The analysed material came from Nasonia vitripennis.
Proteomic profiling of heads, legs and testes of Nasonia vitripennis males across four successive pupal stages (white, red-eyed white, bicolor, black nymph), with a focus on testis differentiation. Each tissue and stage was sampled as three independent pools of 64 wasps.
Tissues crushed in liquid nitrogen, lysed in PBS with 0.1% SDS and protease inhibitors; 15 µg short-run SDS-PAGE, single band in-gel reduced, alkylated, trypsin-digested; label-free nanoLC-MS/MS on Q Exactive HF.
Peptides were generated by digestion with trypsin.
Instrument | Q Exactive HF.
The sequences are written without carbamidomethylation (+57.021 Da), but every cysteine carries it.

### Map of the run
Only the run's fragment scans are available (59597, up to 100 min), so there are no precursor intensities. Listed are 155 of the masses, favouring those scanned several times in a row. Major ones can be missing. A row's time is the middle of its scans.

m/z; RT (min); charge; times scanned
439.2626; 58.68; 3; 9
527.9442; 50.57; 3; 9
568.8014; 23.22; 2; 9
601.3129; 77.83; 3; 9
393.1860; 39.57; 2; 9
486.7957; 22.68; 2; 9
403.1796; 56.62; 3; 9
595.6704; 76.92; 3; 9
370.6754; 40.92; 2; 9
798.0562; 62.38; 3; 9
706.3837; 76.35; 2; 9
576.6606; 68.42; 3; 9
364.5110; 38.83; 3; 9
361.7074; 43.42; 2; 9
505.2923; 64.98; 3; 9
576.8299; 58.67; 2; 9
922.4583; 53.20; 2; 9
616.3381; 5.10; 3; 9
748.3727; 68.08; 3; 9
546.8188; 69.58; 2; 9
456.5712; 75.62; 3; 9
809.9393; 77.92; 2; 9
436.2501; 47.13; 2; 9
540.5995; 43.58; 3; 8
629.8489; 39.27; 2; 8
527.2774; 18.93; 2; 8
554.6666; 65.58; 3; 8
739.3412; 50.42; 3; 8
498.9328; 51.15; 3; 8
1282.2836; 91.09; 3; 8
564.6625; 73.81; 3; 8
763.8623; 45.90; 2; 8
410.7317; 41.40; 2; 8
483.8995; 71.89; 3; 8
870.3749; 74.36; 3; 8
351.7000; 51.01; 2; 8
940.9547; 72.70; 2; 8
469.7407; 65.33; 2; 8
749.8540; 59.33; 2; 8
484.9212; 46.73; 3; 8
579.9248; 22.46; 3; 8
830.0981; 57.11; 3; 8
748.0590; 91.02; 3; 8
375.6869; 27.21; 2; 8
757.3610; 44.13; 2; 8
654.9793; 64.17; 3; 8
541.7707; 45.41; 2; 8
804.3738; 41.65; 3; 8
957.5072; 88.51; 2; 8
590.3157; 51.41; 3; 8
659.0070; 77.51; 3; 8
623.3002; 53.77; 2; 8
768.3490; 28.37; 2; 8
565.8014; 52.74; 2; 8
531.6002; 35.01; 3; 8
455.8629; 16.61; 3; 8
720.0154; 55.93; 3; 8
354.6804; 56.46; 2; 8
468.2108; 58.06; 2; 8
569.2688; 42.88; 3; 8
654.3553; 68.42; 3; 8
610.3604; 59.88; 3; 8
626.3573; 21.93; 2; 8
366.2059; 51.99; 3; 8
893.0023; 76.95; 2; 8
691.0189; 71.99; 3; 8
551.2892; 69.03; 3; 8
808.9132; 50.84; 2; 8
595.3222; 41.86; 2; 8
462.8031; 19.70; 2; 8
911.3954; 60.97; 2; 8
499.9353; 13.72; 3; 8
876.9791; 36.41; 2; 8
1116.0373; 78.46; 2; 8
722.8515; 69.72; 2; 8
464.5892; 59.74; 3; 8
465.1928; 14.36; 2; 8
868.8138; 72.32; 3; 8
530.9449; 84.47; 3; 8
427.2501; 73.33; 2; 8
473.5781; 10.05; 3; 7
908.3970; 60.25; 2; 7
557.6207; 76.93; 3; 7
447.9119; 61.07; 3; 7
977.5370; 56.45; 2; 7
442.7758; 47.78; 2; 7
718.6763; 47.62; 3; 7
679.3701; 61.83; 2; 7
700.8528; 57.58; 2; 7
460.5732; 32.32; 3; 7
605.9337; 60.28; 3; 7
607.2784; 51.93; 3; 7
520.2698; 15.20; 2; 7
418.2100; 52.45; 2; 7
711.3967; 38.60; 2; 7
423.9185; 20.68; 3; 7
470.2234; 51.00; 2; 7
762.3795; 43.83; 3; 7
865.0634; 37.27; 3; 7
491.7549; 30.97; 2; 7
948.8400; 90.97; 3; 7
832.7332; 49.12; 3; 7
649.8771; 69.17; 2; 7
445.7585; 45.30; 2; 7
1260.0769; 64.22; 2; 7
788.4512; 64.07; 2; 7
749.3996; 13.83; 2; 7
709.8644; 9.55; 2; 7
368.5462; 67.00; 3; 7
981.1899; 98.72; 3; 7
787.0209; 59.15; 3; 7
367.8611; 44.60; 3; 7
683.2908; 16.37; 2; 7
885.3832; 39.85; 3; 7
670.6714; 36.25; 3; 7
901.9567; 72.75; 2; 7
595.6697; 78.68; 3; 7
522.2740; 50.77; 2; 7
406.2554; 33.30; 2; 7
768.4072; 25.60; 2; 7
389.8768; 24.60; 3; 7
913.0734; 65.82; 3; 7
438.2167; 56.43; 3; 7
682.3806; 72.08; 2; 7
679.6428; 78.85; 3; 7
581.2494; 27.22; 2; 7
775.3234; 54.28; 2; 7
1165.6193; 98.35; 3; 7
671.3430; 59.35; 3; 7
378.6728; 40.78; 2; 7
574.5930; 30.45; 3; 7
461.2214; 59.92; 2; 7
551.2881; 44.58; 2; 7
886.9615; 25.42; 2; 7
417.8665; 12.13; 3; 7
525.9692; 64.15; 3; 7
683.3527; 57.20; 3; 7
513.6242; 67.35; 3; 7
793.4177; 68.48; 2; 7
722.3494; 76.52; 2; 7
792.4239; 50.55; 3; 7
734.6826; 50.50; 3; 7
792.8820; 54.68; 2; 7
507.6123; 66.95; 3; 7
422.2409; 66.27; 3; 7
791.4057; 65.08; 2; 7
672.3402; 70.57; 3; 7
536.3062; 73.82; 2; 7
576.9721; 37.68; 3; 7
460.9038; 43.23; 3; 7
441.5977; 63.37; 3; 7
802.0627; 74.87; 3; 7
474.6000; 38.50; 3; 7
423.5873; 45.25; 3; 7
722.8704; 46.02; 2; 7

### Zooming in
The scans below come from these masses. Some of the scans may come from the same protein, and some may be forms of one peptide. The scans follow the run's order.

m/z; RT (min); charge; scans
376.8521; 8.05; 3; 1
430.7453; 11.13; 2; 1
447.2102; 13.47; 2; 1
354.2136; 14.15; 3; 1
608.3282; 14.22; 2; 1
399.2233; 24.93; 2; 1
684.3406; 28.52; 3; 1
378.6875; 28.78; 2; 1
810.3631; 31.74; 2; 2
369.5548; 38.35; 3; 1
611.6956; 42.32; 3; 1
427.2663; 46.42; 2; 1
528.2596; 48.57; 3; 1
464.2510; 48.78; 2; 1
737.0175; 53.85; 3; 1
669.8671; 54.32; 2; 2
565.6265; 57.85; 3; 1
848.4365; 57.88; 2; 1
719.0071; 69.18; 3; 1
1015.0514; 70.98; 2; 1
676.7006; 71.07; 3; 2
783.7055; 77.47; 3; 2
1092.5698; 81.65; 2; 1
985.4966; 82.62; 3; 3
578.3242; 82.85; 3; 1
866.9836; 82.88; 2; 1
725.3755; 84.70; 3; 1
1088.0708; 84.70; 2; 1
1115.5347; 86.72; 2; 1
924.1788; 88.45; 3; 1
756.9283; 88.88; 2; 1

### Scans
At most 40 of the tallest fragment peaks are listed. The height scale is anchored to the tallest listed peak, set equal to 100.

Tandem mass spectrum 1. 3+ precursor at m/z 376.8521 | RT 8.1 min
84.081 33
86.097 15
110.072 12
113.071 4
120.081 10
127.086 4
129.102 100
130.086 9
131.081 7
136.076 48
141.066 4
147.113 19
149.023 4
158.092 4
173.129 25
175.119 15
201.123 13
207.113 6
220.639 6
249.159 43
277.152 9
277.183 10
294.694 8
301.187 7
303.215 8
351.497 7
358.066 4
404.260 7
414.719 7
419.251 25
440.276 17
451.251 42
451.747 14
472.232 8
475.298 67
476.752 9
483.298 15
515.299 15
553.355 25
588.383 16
Sequences that fit:
#1 NADDFHKGPK	90%
Matched peaks: imm. K-NH3 (84.081), imm. H (110.072), imm. F (120.081), y1-H2O (129.102), y1-NH3 (130.086), y1 (147.113), a2 (158.092), y3 (301.187), y7^2 (414.719), y8^2 (472.232)

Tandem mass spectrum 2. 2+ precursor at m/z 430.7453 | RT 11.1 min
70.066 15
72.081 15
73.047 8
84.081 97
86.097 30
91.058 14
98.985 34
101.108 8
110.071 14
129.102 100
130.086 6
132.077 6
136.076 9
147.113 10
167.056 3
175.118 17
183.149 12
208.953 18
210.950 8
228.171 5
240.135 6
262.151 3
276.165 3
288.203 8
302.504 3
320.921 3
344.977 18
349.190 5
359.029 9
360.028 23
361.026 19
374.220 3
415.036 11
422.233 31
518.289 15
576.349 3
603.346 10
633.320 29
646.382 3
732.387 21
Sequences that fit:
#1 KVDEITR	98%
Matched peaks: imm. V (72.081), imm. K-NH3 (84.081), imm. L/I (86.097), a1 (101.108), y1 (175.118), b2 (228.171), y2 (276.165), p-NH3^2 (422.233), y4 (518.289), y5 (633.320), y6 (732.387)

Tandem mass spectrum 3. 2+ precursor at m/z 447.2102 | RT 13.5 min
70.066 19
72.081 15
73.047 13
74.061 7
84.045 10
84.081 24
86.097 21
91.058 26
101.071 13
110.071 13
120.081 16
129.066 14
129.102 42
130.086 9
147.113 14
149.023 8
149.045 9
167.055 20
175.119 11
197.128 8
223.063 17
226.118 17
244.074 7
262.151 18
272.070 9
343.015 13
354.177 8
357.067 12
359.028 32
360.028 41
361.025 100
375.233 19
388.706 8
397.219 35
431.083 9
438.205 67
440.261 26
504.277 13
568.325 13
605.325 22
Sequences that fit:
#1 QCTELSR	99%
Matched peaks: imm. T (74.061), imm. E-H2O (84.045), imm. L/I (86.097), a1 (101.071), y1 (175.119), y2 (262.151), b2-NH3 (272.070), y3 (375.233), p-H2O^2 (438.205), y4 (504.277), y5 (605.325)

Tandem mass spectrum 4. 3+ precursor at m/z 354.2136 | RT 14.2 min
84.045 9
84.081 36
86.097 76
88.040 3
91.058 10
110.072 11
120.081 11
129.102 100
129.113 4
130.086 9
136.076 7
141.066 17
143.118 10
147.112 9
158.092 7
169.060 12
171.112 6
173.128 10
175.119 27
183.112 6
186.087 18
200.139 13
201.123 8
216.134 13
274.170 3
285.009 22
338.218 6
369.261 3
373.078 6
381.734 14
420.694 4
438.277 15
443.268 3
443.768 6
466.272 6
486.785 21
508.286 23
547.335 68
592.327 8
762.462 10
Sequences that fit:
#1 ANLSKPFKR	99%
Matched peaks: imm. K-NH3 (84.081), imm. L/I (86.097), imm. F (120.081), imm. R (129.113), a2 (158.092), b2-NH3 (169.060), LS-CO internal (173.128), y1 (175.119), LS-H2O internal (183.112), b2 (186.087), LS internal (201.123), SK internal (216.134), y4^2 (274.170), y5^2 (338.218), y6^2 (381.734), y7^2 (438.277), y8-NH3^2 (486.785), y4 (547.335), y6 (762.462)

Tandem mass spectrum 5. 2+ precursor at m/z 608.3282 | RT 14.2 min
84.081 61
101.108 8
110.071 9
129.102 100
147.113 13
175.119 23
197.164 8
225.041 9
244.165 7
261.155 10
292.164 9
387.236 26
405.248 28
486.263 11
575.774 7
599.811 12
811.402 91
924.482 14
Sequences that fit:
#1 KYIPNNPQNK	99%
Matched peaks: imm. K-NH3 (84.081), a1 (101.108), y1-H2O (129.102), y1 (147.113), y2 (261.155), b2 (292.164), b3-H2O (387.236), b3 (405.248), y4 (486.263), p-NH3^2 (599.811), y7 (811.402), y8 (924.482)

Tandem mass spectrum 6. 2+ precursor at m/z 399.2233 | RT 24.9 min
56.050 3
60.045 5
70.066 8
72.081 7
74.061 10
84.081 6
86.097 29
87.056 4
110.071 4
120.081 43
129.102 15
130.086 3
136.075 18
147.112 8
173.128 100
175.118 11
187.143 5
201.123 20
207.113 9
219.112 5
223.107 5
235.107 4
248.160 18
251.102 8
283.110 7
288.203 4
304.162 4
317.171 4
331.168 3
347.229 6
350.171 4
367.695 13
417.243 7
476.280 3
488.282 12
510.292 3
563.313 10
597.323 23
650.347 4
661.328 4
Sequences that fit:
#1 SLSYVTK	99%
Matched peaks: a1 (60.045), imm. V (72.081), imm. T (74.061), imm. K-NH3 (84.081), imm. L/I (86.097), y1-H2O (129.102), y1-NH3 (130.086), imm. Y (136.075), y1 (147.112), a2 (173.128), b2 (201.123), SY-CO internal (223.107), y2 (248.160), SY internal (251.102), y3 (347.229), SYV internal (350.171), y4 (510.292), y5 (597.323)

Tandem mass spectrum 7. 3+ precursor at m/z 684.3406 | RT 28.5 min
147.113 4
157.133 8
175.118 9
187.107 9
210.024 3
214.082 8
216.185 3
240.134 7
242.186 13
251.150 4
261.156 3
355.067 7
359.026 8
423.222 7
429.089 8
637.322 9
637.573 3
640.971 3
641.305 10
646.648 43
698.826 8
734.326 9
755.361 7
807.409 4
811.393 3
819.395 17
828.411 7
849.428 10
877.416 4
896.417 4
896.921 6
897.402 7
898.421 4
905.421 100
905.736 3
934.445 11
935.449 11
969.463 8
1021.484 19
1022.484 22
Sequences that fit:
#1 IKGDQIYCLDRECKPR	90%
Matched peaks: y1 (175.118), b2 (242.186), y6^2 (423.222), y15^3 (646.648), y10^2 (698.826), y11^2 (755.361), y12^2 (819.395), y6-NH3 (828.411), y14-H2O^2 (896.417), y14-H2O^2 isotope (896.921), y14^2 (905.421), y15^2 (969.463)

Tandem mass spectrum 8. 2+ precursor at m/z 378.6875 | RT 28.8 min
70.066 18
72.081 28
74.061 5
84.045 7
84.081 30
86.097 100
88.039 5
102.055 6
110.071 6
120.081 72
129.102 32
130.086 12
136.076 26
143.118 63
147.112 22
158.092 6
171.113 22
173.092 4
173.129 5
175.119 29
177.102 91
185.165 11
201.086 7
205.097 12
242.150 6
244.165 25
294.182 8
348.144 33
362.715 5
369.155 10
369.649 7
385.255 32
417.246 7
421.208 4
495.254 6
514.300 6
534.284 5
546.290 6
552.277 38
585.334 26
Sequences that fit:
#1 GFGGGSFK	99%
Matched peaks: imm. K-NH3 (84.081), imm. F (120.081), y1-H2O (129.102), y1-NH3 (130.086), y1 (147.112), a2 (177.102), b2 (205.097), y2 (294.182), y4-NH3 (421.208), y5 (495.254), y6 (552.277)

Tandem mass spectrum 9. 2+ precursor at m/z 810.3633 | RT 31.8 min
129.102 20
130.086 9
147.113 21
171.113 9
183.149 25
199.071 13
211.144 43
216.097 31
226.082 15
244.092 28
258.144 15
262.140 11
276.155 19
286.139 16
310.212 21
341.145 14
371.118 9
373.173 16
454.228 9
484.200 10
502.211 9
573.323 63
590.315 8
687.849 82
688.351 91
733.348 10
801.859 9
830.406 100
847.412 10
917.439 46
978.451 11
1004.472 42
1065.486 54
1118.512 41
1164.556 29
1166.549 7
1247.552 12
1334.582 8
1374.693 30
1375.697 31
Sequences that fit:
#1 LGDSENSSPCPSIEK	99%
Matched peaks: y1-H2O (129.102), y1-NH3 (130.086), y1 (147.113), b2 (171.113), EN-CO internal (216.097), EN-H2O internal (226.082), EN internal (244.092), a3 (258.144), y2 (276.155), b3 (286.139), b4 (373.173), b5-H2O (484.200), b5 (502.211), y5 (573.323), y6 (733.348), y7 (830.406), y8 (917.439), y9 (1004.472), y10 (1118.512), y11 (1247.552), y12 (1334.582)

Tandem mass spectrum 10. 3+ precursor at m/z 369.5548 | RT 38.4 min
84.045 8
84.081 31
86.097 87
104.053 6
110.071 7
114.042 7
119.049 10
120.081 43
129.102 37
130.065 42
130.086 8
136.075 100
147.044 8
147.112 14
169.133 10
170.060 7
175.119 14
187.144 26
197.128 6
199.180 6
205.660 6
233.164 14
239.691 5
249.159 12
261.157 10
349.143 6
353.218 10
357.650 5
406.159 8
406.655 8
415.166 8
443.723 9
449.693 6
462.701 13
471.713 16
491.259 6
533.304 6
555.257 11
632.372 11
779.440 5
Sequences that fit:
#1 TIIFVETKR	90%
Matched peaks: imm. E-H2O (84.045), imm. K-NH3 (84.081), imm. L/I (86.097), imm. F (120.081), y1 (175.119), a2 (187.144), b2-H2O (197.128), y4 (533.304), y5 (632.372), y6 (779.440)

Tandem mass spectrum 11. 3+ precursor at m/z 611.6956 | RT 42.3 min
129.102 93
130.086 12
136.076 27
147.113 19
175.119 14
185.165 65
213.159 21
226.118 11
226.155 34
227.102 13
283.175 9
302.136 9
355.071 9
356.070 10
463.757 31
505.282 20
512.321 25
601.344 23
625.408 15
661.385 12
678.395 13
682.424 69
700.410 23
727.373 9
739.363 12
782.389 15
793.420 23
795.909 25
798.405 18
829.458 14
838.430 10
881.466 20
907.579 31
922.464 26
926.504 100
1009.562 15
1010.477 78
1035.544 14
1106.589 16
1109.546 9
Sequences that fit:
#1 RLLELGPKPEVAQQVR	99%
Matched peaks: y1 (175.119), GPK internal (283.175), y8^2 (463.757), b4 (512.321), y5 (601.344), b5 (625.408), y12^2 (661.385), b6 (682.424), y6 (700.410), y7 (829.458), b8 (907.579), y8 (926.504)
Likely interfering peptide: KNPTNTAALEDFDRIK, charge 3, m/z 611.66; its peaks: y1 (147.113), y5 (678.395), b7 (727.373), y6 (793.420), y7 (922.464), y8 (1035.544), y9 (1106.589)

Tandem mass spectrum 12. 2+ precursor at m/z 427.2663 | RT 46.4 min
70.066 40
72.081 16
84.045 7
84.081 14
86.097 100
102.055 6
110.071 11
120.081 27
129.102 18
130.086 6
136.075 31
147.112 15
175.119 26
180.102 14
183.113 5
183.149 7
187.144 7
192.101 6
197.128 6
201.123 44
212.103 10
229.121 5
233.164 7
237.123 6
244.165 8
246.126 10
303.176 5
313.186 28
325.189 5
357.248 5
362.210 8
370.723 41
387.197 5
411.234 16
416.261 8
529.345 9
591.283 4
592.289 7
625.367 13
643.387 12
Sequences that fit:
#1 LPNLIQR	99%
Matched peaks: imm. P (70.066), imm. Q-NH3 (84.045), imm. L/I (86.097), y1 (175.119), a2 (183.149), PN internal (212.103), y2 (303.176), b3 (325.189), y6-NH3^2 (362.210), y6^2 (370.723), y3 (416.261), y4 (529.345), y5 (643.387)

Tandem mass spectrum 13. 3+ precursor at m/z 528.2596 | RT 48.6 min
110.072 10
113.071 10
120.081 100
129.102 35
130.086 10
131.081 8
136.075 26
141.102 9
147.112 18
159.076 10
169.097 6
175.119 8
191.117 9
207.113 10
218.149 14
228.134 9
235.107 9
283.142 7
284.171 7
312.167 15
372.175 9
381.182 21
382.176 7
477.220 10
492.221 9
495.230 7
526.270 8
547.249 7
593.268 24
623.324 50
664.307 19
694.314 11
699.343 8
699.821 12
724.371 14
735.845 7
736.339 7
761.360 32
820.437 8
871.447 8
Sequences that fit:
#1 TGTAYAFFTPGNAHK	99%
Matched peaks: imm. H (110.072), imm. F (120.081), y1-H2O (129.102), y1-NH3 (130.086), a2 (131.081), imm. Y (136.075), y1 (147.112), b2 (159.076), AY-CO internal (207.113), AY internal (235.107), y2 (284.171), y6^2 (312.167), YAF internal (382.176), PGNAH internal (477.220), y5 (526.270), b6-H2O (547.249), y6 (623.324), b7-H2O (694.314), y7 (724.371), y8 (871.447)

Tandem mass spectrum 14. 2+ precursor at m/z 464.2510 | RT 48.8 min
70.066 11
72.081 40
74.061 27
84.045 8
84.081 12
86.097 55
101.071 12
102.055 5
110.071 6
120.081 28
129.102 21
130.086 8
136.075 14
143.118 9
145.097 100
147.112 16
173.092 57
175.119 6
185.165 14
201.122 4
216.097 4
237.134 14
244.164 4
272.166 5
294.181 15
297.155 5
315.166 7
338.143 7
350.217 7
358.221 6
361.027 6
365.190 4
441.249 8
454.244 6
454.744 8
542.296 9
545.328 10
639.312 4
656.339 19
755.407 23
Sequences that fit:
#1 TAVNTFFK	99%
Matched peaks: imm. V (72.081), a1 (74.061), imm. K-NH3 (84.081), imm. F (120.081), y1-H2O (129.102), y1-NH3 (130.086), a2 (145.097), y1 (147.112), b2 (173.092), NT internal (216.097), a3 (244.164), y2 (294.181), VNT-H2O internal (297.155), VNT internal (315.166), y3 (441.249), y4 (542.296), y5-NH3 (639.312), y5 (656.339), y6 (755.407)

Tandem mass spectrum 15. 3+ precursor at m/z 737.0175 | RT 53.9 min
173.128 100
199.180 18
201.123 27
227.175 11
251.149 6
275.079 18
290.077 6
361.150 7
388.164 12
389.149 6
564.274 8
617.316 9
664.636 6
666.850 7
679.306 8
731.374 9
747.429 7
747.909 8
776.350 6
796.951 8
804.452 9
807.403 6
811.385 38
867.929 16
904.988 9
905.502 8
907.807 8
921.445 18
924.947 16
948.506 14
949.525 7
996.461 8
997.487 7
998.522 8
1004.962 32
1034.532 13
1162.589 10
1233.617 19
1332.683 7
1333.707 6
Sequences that fit:
#1 SICNICEVAQINKDCSGLK	99%
Matched peaks: a2 (173.128), b2 (201.123), CN internal (275.079), b3 (361.150), ICN internal (388.164), CEV internal (389.149), y5 (564.274), y11^2 (617.316), y12^2 (666.850), y6 (679.306), y13^2 (731.374), y7 (807.403), y14^2 (811.385), y15^2 (867.929), y8 (921.445), y16^2 (924.947), y17-NH3^2 (996.461), y17^2 (1004.962), y9 (1034.532), y10 (1162.589), y11 (1233.617), y12 (1332.683)

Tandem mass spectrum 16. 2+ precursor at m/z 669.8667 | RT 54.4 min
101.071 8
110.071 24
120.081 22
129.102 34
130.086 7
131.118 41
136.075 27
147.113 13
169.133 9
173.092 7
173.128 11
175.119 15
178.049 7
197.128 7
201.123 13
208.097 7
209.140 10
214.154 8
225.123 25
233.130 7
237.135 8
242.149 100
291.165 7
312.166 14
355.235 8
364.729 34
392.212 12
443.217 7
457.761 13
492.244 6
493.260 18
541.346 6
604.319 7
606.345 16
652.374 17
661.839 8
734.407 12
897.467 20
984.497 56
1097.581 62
Sequences that fit:
#1 LQISYQLTTSGK	99%
Matched peaks: imm. Q (101.071), y1-H2O (129.102), y1-NH3 (130.086), imm. Y (136.075), y1 (147.113), IS-CO internal (173.128), IS internal (201.123), a2 (214.154), b2-NH3 (225.123), b2 (242.149), y3 (291.165), b3 (355.235), y4 (392.212), QISY internal (492.244), y5 (493.260), y11-H2O^2 (604.319), y6 (606.345), y7 (734.407), y8 (897.467), y9 (984.497), y10 (1097.581)

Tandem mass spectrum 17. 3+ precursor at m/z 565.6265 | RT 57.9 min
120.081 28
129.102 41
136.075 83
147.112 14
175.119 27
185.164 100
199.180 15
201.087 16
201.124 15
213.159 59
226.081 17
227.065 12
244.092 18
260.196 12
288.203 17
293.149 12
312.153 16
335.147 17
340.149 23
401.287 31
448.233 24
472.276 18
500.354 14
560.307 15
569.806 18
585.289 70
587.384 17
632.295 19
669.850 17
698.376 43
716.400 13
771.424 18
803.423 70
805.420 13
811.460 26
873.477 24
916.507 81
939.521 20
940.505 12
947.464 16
Sequences that fit:
#1 QDIAEAQQLIHICR	99%
Matched peaks: y1 (175.119), b2-H2O (226.081), b2-NH3 (227.065), b2 (244.092), y4^2 (293.149), y2 (335.147), b3-NH3 (340.149), y3 (448.233), y9^2 (569.806), y4 (585.289), y11^2 (669.850), y5 (698.376), y6 (811.460), y7 (939.521)

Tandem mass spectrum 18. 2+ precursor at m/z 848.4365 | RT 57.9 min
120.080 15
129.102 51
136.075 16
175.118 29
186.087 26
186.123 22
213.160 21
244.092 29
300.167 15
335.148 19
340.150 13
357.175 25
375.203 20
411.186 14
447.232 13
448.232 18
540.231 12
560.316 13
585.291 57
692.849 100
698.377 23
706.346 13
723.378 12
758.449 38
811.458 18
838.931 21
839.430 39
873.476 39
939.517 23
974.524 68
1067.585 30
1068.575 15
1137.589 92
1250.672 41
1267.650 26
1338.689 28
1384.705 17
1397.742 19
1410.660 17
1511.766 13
Sequences that fit:
#1 QDIAEAQQLIHICR selected as M+1	99%
Matched peaks: y1 (175.118), b2 (244.092), y2 (335.148), b3-NH3 (340.150), b3 (357.175), b4-NH3 (411.186), y3 (448.232), b5-NH3 (540.231), y4 (585.291), y5 (698.377), y6 (811.458), p-H2O^2 (838.931), p-H2O^2 isotope (839.430), y7 (939.517), y10 (1267.650), y11 (1338.689)

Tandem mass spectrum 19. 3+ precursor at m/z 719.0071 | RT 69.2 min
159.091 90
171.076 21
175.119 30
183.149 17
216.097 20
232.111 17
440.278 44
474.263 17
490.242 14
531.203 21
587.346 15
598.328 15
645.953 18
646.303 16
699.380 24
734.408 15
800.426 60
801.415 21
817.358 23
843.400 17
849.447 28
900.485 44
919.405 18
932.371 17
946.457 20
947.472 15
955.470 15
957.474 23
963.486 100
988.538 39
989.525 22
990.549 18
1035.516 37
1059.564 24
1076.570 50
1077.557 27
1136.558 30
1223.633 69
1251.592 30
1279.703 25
Sequences that fit:
#1 SGAWDDSNVFIYTTSNHIK	90%
Matched peaks: imm. W (159.091), b3 (216.097), y5 (598.328), y6 (699.380), y7 (800.426), b9 (932.371), y8-NH3 (946.457), y8 (963.486), y9 (1076.570), y10 (1223.633)

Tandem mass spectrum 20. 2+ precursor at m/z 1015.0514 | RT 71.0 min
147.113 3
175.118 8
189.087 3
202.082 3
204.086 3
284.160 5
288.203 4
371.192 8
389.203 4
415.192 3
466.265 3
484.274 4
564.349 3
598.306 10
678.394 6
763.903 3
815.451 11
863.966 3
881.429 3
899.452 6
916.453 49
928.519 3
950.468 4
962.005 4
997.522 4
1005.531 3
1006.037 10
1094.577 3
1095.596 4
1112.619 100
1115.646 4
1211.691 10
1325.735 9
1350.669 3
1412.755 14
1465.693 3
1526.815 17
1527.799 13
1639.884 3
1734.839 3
Sequences that fit:
#1 TSLSLNSNVPSLHNYLLR selected as M+1	99%
Matched peaks: y1 (175.118), b2 (189.087), NS internal (202.082), b3-H2O (284.160), y2 (288.203), b4-H2O (371.192), b4 (389.203), NSNV internal (415.192), b5-H2O (484.274), y4 (564.349), y5 (678.394), y13^2 (763.903), y6 (815.451), y15^2 (863.966), b9-NH3 (899.452), p-H2O^2 (1005.531), p-NH3^2 (1006.037), y9-NH3 (1095.596), y9 (1112.619), y10 (1211.691), y11 (1325.735), y12 (1412.755), y13 (1526.815), y14 (1639.884)

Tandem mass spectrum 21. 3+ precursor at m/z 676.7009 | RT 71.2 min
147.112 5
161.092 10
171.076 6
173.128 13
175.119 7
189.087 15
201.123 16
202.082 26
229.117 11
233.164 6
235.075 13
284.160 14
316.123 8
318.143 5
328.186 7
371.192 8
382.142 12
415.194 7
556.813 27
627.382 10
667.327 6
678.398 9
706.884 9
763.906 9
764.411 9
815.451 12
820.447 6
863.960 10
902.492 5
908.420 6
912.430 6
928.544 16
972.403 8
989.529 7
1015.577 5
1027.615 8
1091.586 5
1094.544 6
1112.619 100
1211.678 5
Sequences that fit:
#1 TSLSLNSNVPSLHNYLLR	99%
Matched peaks: a2 (161.092), b2-H2O (171.076), SL-CO internal (173.128), y1 (175.119), b2 (189.087), SL internal (201.123), NS internal (202.082), b3-H2O (284.160), NSN internal (316.123), b4-H2O (371.192), NSNV internal (415.194), y9^2 (556.813), y5 (678.398), y12^2 (706.884), y13^2 (763.906), y13^2 isotope (764.411), y6 (815.451), y14^2 (820.447), y15^2 (863.960), y9 (1112.619), y10 (1211.678)

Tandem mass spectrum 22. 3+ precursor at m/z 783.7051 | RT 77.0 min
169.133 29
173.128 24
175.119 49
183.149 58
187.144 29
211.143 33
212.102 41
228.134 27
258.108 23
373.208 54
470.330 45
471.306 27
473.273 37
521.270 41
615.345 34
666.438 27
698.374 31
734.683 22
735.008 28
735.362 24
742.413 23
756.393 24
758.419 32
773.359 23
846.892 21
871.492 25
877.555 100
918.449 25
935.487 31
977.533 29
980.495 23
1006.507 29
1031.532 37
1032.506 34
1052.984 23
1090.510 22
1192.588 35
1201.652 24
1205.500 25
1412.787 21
Sequences that fit:
#1 M(+15.99)FHPNVYADGGICLDILQNR	75%
#2 none of these	25%
Matched peaks: y1 (175.119), y6 (758.419), y7 (871.492), y8 (1031.532), y10 (1201.652), b11 (1205.500)

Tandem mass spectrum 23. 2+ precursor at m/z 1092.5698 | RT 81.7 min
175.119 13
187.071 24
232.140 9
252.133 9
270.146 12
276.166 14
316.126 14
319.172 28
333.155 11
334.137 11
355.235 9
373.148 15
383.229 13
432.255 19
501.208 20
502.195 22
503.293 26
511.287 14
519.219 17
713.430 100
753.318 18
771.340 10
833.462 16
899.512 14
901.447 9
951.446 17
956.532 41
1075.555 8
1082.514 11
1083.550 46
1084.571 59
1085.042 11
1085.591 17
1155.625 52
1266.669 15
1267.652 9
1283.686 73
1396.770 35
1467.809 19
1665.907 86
Sequences that fit:
#1 QGFGEPTAIQAQGWPIALSGR	90%
Matched peaks: y1 (175.119), GE internal (187.071), y2 (232.140), PTA-H2O internal (252.133), PTA internal (270.146), b3-NH3 (316.126), y3 (319.172), b3 (333.155), FGE internal (334.137), b4-NH3 (373.148), PTAI internal (383.229), y4 (432.255), b5-H2O (501.208), b5-NH3 (502.195), y5 (503.293), PTAIQ internal (511.287), b5 (519.219), y7 (713.430), y16^2 (833.462), y8 (899.512), b9 (901.447), y9 (956.532), p-H2O^2 (1083.550), y11 (1155.625), y12-NH3 (1266.669), y12 (1283.686), y13 (1396.770), y14 (1467.809), y16 (1665.907)

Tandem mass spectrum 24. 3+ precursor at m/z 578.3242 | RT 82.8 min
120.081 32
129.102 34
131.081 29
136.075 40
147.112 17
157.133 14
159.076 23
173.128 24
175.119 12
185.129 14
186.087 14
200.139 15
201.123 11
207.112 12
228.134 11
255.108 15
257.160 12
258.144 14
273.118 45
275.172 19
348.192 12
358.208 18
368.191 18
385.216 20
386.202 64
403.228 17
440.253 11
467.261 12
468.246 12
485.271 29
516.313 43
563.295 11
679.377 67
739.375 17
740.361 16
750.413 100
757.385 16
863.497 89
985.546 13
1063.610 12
Sequences that fit:
#1 SANLVGQSIIAYLQQK	99%
Matched peaks: y1-H2O (129.102), a2 (131.081), imm. Y (136.075), y1 (147.112), IA-CO internal (157.133), b2 (159.076), SI-CO internal (173.128), IA internal (185.129), AN internal (186.087), NL-CO internal (200.139), SI internal (201.123), NL internal (228.134), b3-H2O (255.108), y2-H2O (257.160), y2-NH3 (258.144), b3 (273.118), y2 (275.172), IAY internal (348.192), a4 (358.208), b4-H2O (368.191), y3-H2O (385.216), b4 (386.202), y3 (403.228), b5-H2O (467.261), b5-NH3 (468.246), b5 (485.271), y4 (516.313), y5 (679.377), b8-H2O (739.375), b8-NH3 (740.361), y6 (750.413), b8 (757.385), y7 (863.497), y9 (1063.610)

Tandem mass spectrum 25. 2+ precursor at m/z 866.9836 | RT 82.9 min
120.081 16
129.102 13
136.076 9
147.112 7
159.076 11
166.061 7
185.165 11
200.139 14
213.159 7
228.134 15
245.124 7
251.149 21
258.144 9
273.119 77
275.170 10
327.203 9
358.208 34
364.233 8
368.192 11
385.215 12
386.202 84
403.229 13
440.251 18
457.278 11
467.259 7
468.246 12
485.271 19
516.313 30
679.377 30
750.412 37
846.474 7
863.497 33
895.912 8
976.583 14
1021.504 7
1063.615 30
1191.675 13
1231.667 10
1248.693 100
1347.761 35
The same neutral mass as scan 24, in a different charge state and at about the same time. Recurring here: scan 24's y1, y2, y3, y4, y5, y6, y7 and y9.
Sequences that fit:
#1 SANLVGQSIIAYLQQK	99%
Matched peaks: y1-H2O (129.102), imm. Y (136.076), y1 (147.112), b2 (159.076), LV-CO internal (185.165), NL-CO internal (200.139), LV internal (213.159), NL internal (228.134), a3 (245.124), y2-NH3 (258.144), b3 (273.119), y2 (275.170), NLV internal (327.203), a4 (358.208), b4-H2O (368.192), b4 (386.202), y3 (403.229), a5 (457.278), b5-H2O (467.259), b5-NH3 (468.246), b5 (485.271), y4 (516.313), y5 (679.377), y6 (750.412), y7-NH3 (846.474), y7 (863.497), y8 (976.583), y9 (1063.615), y10 (1191.675), y11-NH3 (1231.667), y11 (1248.693), y12 (1347.761)

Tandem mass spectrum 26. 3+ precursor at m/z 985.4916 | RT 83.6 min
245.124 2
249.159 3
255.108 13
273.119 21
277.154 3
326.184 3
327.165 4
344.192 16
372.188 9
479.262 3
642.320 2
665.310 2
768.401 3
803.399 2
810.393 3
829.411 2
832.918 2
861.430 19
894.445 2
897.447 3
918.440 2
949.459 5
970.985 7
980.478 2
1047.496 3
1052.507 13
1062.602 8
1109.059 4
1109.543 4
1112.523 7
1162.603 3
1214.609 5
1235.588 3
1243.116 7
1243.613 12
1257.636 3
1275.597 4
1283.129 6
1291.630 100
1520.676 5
Sequences that fit:
#1 GTNVPGPNIYFEEGGFPDYVLNEIRR selected as M+1	90%
Matched peaks: a3 (245.124), IY-CO internal (249.159), b3-H2O (255.108), b3 (273.119), IY internal (277.154), y5^2 (344.192), b4 (372.188), PGPNI internal (479.262), PGPNIY internal (642.320), y13^2 (768.401), y14^2 (832.918), y23^3 (894.445), y15^2 (897.447), y16^2 (970.985), y17^2 (1052.507), y8 (1062.602), y18^2 (1109.059), y20^2 (1214.609), y21^2 (1243.116), y21^2 isotope (1243.613), y10-NH3 (1257.636), y22-NH3^2 (1283.129), y22^2 (1291.630)

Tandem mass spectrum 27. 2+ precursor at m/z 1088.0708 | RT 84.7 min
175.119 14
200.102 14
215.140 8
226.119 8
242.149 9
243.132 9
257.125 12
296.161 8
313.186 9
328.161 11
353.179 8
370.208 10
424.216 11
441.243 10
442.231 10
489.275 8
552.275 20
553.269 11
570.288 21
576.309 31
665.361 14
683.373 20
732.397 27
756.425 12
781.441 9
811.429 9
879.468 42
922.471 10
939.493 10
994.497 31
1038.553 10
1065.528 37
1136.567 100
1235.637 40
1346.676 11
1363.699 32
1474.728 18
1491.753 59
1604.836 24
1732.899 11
Sequences that fit:
#1 ELAQQIQQVAADFGVSSQVR selected as M+1	99%
Matched peaks: y1 (175.119), AQ internal (200.102), a2 (215.140), QI internal (242.149), b2 (243.132), QQ internal (257.125), b3-H2O (296.161), LAQ internal (313.186), AQQ internal (328.161), QQI internal (370.208), b4-H2O (424.216), LAQQ internal (441.243), b4 (442.231), y4 (489.275), b5-H2O (552.275), b5-NH3 (553.269), b5 (570.288), y5 (576.309), b6-H2O (665.361), b6 (683.373), y7 (732.397), b7 (811.429), y8 (879.468), b8-NH3 (922.471), b8 (939.493), y9 (994.497), b9 (1038.553), y10 (1065.528), y11 (1136.567), y12 (1235.637), y13-NH3 (1346.676), y13 (1363.699), y14-NH3 (1474.728), y14 (1491.753), y15 (1604.836), y16 (1732.899)

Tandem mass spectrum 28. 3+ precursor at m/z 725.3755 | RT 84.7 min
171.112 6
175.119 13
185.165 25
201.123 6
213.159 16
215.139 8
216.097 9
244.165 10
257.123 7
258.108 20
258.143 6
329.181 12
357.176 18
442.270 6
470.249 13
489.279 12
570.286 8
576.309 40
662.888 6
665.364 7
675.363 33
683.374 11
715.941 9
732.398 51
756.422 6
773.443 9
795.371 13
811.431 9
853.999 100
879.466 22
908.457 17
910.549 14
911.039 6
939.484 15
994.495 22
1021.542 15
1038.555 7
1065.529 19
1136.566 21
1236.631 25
Sequences that fit:
#1 ELAQQIQQVAADFGVSSQVR	99%
Matched peaks: VA internal (171.112), y1 (175.119), a2 (215.139), SQ internal (216.097), QQ internal (257.123), AAD internal (258.108), VAAD internal (357.176), y4 (489.279), b5 (570.286), y5 (576.309), b6-H2O (665.364), b6 (683.374), y7 (732.398), b7 (811.431), y8 (879.466), b8 (939.484), y9 (994.495), b9 (1038.555), y10 (1065.529), y11 (1136.566)
Likely interfering peptide: IVSQLLTLMDGMK, charge 2, m/z 724.89; its peaks: b2 (213.159), y7 (795.371), y8 (908.457), y9 (1021.542), y11 (1236.631)

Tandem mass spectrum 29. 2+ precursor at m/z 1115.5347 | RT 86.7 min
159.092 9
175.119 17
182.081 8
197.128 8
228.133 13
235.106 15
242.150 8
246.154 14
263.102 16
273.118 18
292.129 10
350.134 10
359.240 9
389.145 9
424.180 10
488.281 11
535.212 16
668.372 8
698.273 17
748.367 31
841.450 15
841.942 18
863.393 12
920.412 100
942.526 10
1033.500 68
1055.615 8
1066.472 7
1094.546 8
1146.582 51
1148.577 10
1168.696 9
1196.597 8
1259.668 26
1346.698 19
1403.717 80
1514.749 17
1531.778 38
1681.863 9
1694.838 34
Sequences that fit:
#1 DFSGQYQGSLLLGDMEEIAR selected as M+1	99%
Matched peaks: y1 (175.119), a2 (235.106), y2 (246.154), b2 (263.102), SGQ internal (273.118), QY internal (292.129), b3 (350.134), y3 (359.240), b4-H2O (389.145), y4 (488.281), b5 (535.212), b6 (698.273), y6 (748.367), y7 (863.393), y8 (920.412), y9 (1033.500), y10 (1146.582), y11 (1259.668), y12 (1346.698), y13 (1403.717), y14-NH3 (1514.749), y14 (1531.778), y15 (1694.838)

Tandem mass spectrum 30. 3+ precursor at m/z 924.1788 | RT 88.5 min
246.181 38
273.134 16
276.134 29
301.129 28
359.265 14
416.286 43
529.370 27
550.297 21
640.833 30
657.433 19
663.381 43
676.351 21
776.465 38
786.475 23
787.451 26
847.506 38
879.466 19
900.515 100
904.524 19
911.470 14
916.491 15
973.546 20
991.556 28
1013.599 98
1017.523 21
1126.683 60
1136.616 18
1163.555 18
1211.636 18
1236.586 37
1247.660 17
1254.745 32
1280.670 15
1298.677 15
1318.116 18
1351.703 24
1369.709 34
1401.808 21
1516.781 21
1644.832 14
Sequences that fit:
#1 LAIDHILAGSYGSAFQLLNEQLGIVK	99%
Matched peaks: y2 (246.181), FQ internal (276.134), y3 (359.265), y4 (416.286), y5 (529.370), b5 (550.297), b13-H2O^2 (640.833), y6 (657.433), b6 (663.381), b14-H2O^2 (676.351), b7 (776.465), y7 (786.475), b8 (847.506), b17^2 (879.466), y8 (900.515), b9 (904.524), b10-H2O (973.546), b10 (991.556), y9 (1013.599), y10 (1126.683), b11-H2O (1136.616), b12 (1211.636), y11 (1254.745), b13-H2O (1280.670), b13 (1298.677), b14-H2O (1351.703), b14 (1369.709), y12 (1401.808), b15 (1516.781), b16 (1644.832)

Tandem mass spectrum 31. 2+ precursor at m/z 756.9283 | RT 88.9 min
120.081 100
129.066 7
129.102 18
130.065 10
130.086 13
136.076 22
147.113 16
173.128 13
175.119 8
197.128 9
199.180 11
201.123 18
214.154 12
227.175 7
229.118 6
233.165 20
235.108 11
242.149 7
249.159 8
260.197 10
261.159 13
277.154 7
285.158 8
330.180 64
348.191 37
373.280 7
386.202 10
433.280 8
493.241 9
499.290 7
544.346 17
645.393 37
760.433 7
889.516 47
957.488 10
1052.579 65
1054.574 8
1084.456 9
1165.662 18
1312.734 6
Sequences that fit:
#1 LSFLYMITGNLIK	99%
Matched peaks: imm. F (120.081), y1-H2O (129.102), y1-NH3 (130.086), imm. Y (136.076), y1 (147.113), a2 (173.128), LI-CO internal (199.180), b2 (201.123), LI internal (227.175), FL-CO internal (233.165), SF internal (235.108), LY-CO internal (249.159), y2 (260.197), FL internal (261.159), LY internal (277.154), GNL internal (285.158), b3-H2O (330.180), b3 (348.191), y3 (373.280), ITGN internal (386.202), y5 (544.346), y6 (645.393), y8 (889.516), y9 (1052.579), y10 (1165.662), y11 (1312.734)

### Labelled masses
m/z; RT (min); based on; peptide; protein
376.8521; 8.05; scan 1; NADDFHKGPK; CCHC-type domain-containing protein (A0A7M7Q1B0)
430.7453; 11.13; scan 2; KVDEITR; RNA helicase (A0A7M7QA35)
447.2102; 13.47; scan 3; QCTELSR; Coatomer subunit alpha (A0A7M7H8T3)
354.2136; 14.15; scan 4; ANLSKPFKR; CCHC-type domain-containing protein (A0A7M7Q1B0)
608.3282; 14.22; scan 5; KYIPNNPQNK; CCHC-type domain-containing protein (A0A7M7Q1B0)
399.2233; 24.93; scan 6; SLSYVTK; Coatomer subunit alpha (A0A7M7H8T3)
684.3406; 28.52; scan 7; IKGDQIYCLDRECKPR; Coatomer subunit alpha (A0A7M7H8T3)
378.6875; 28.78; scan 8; GFGGGSFK; RNA helicase (A0A7M7QA35)
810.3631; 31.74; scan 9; LGDSENSSPCPSIEK; Coatomer subunit alpha (A0A7M7H8T3)
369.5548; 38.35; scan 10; TIIFVETKR; RNA helicase (A0A7M7QA35)
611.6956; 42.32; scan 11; RLLELGPKPEVAQQVR; Coatomer subunit alpha (A0A7M7H8T3)
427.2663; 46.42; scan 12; LPNLIQR; Coatomer subunit alpha (A0A7M7H8T3)
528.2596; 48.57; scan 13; TGTAYAFFTPGNAHK; RNA helicase (A0A7M7QA35)
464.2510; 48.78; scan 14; TAVNTFFK; Coatomer subunit alpha (A0A7M7H8T3)
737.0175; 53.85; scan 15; SICNICEVAQINKDCSGLK; Coatomer subunit alpha (A0A7M7H8T3)
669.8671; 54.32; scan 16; LQISYQLTTSGK; Coatomer subunit alpha (A0A7M7H8T3)
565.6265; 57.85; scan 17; QDIAEAQQLIHICR; Coatomer subunit alpha (A0A7M7H8T3)
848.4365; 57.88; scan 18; QDIAEAQQLIHICR selected as M+1; Coatomer subunit alpha (A0A7M7H8T3)
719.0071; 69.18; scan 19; SGAWDDSNVFIYTTSNHIK; Coatomer subunit alpha (A0A7M7H8T3)
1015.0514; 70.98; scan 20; TSLSLNSNVPSLHNYLLR selected as M+1; Coatomer subunit alpha (A0A7M7H8T3)
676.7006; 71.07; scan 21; TSLSLNSNVPSLHNYLLR; Coatomer subunit alpha (A0A7M7H8T3)
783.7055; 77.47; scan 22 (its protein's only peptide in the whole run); M(+15.99)FHPNVYADGGICLDILQNR (uncertain); E2 ubiquitin-conjugating enzyme (A0A7M7H3R2), if the peptide is right (rests on one peptide)
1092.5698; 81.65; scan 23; QGFGEPTAIQAQGWPIALSGR; RNA helicase (A0A7M7QA35)
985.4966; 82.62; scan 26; GTNVPGPNIYFEEGGFPDYVLNEIRR selected as M+1; RNA helicase (A0A7M7QA35)
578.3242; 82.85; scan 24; SANLVGQSIIAYLQQK; Coatomer subunit alpha (A0A7M7H8T3)
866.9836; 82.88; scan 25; SANLVGQSIIAYLQQK; Coatomer subunit alpha (A0A7M7H8T3)
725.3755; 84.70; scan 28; ELAQQIQQVAADFGVSSQVR; RNA helicase (A0A7M7QA35)
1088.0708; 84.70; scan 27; ELAQQIQQVAADFGVSSQVR selected as M+1; RNA helicase (A0A7M7QA35)
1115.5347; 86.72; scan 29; DFSGQYQGSLLLGDMEEIAR selected as M+1; Coatomer subunit alpha (A0A7M7H8T3)
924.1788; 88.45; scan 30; LAIDHILAGSYGSAFQLLNEQLGIVK; Coatomer subunit alpha (A0A7M7H8T3)
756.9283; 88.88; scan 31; LSFLYMITGNLIK; Coatomer subunit alpha (A0A7M7H8T3)

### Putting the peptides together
- Scans 1, 4 and 5: 3 peptides of CCHC-type domain-containing protein (A0A7M7Q1B0). These scans cover residues 197-206, 278-287 and 302-310 of its 350 residues.
- Scans 2, 8, 10, 13, 23, 26, 27 and 28: 7 peptides of RNA helicase (A0A7M7QA35). These scans cover residues 57-64, 117-163, 209-228, 375-390 and 469-483 of its 634 residues.
- Scans 3, 6, 7, 9, 11, 12, 14, 15, 16, 17, 18, 19, 20, 21, 24, 25, 29, 30 and 31: 16 peptides of Coatomer subunit alpha (A0A7M7H8T3). These scans cover residues 535-553, 576-591, 620-635, 706-718, 731-750, 759-765, 770-791, 923-948, 965-982, 1000-1018, 1042-1055, 1104-1111, 1124-1139 and 1196-1214 of its 1221 residues.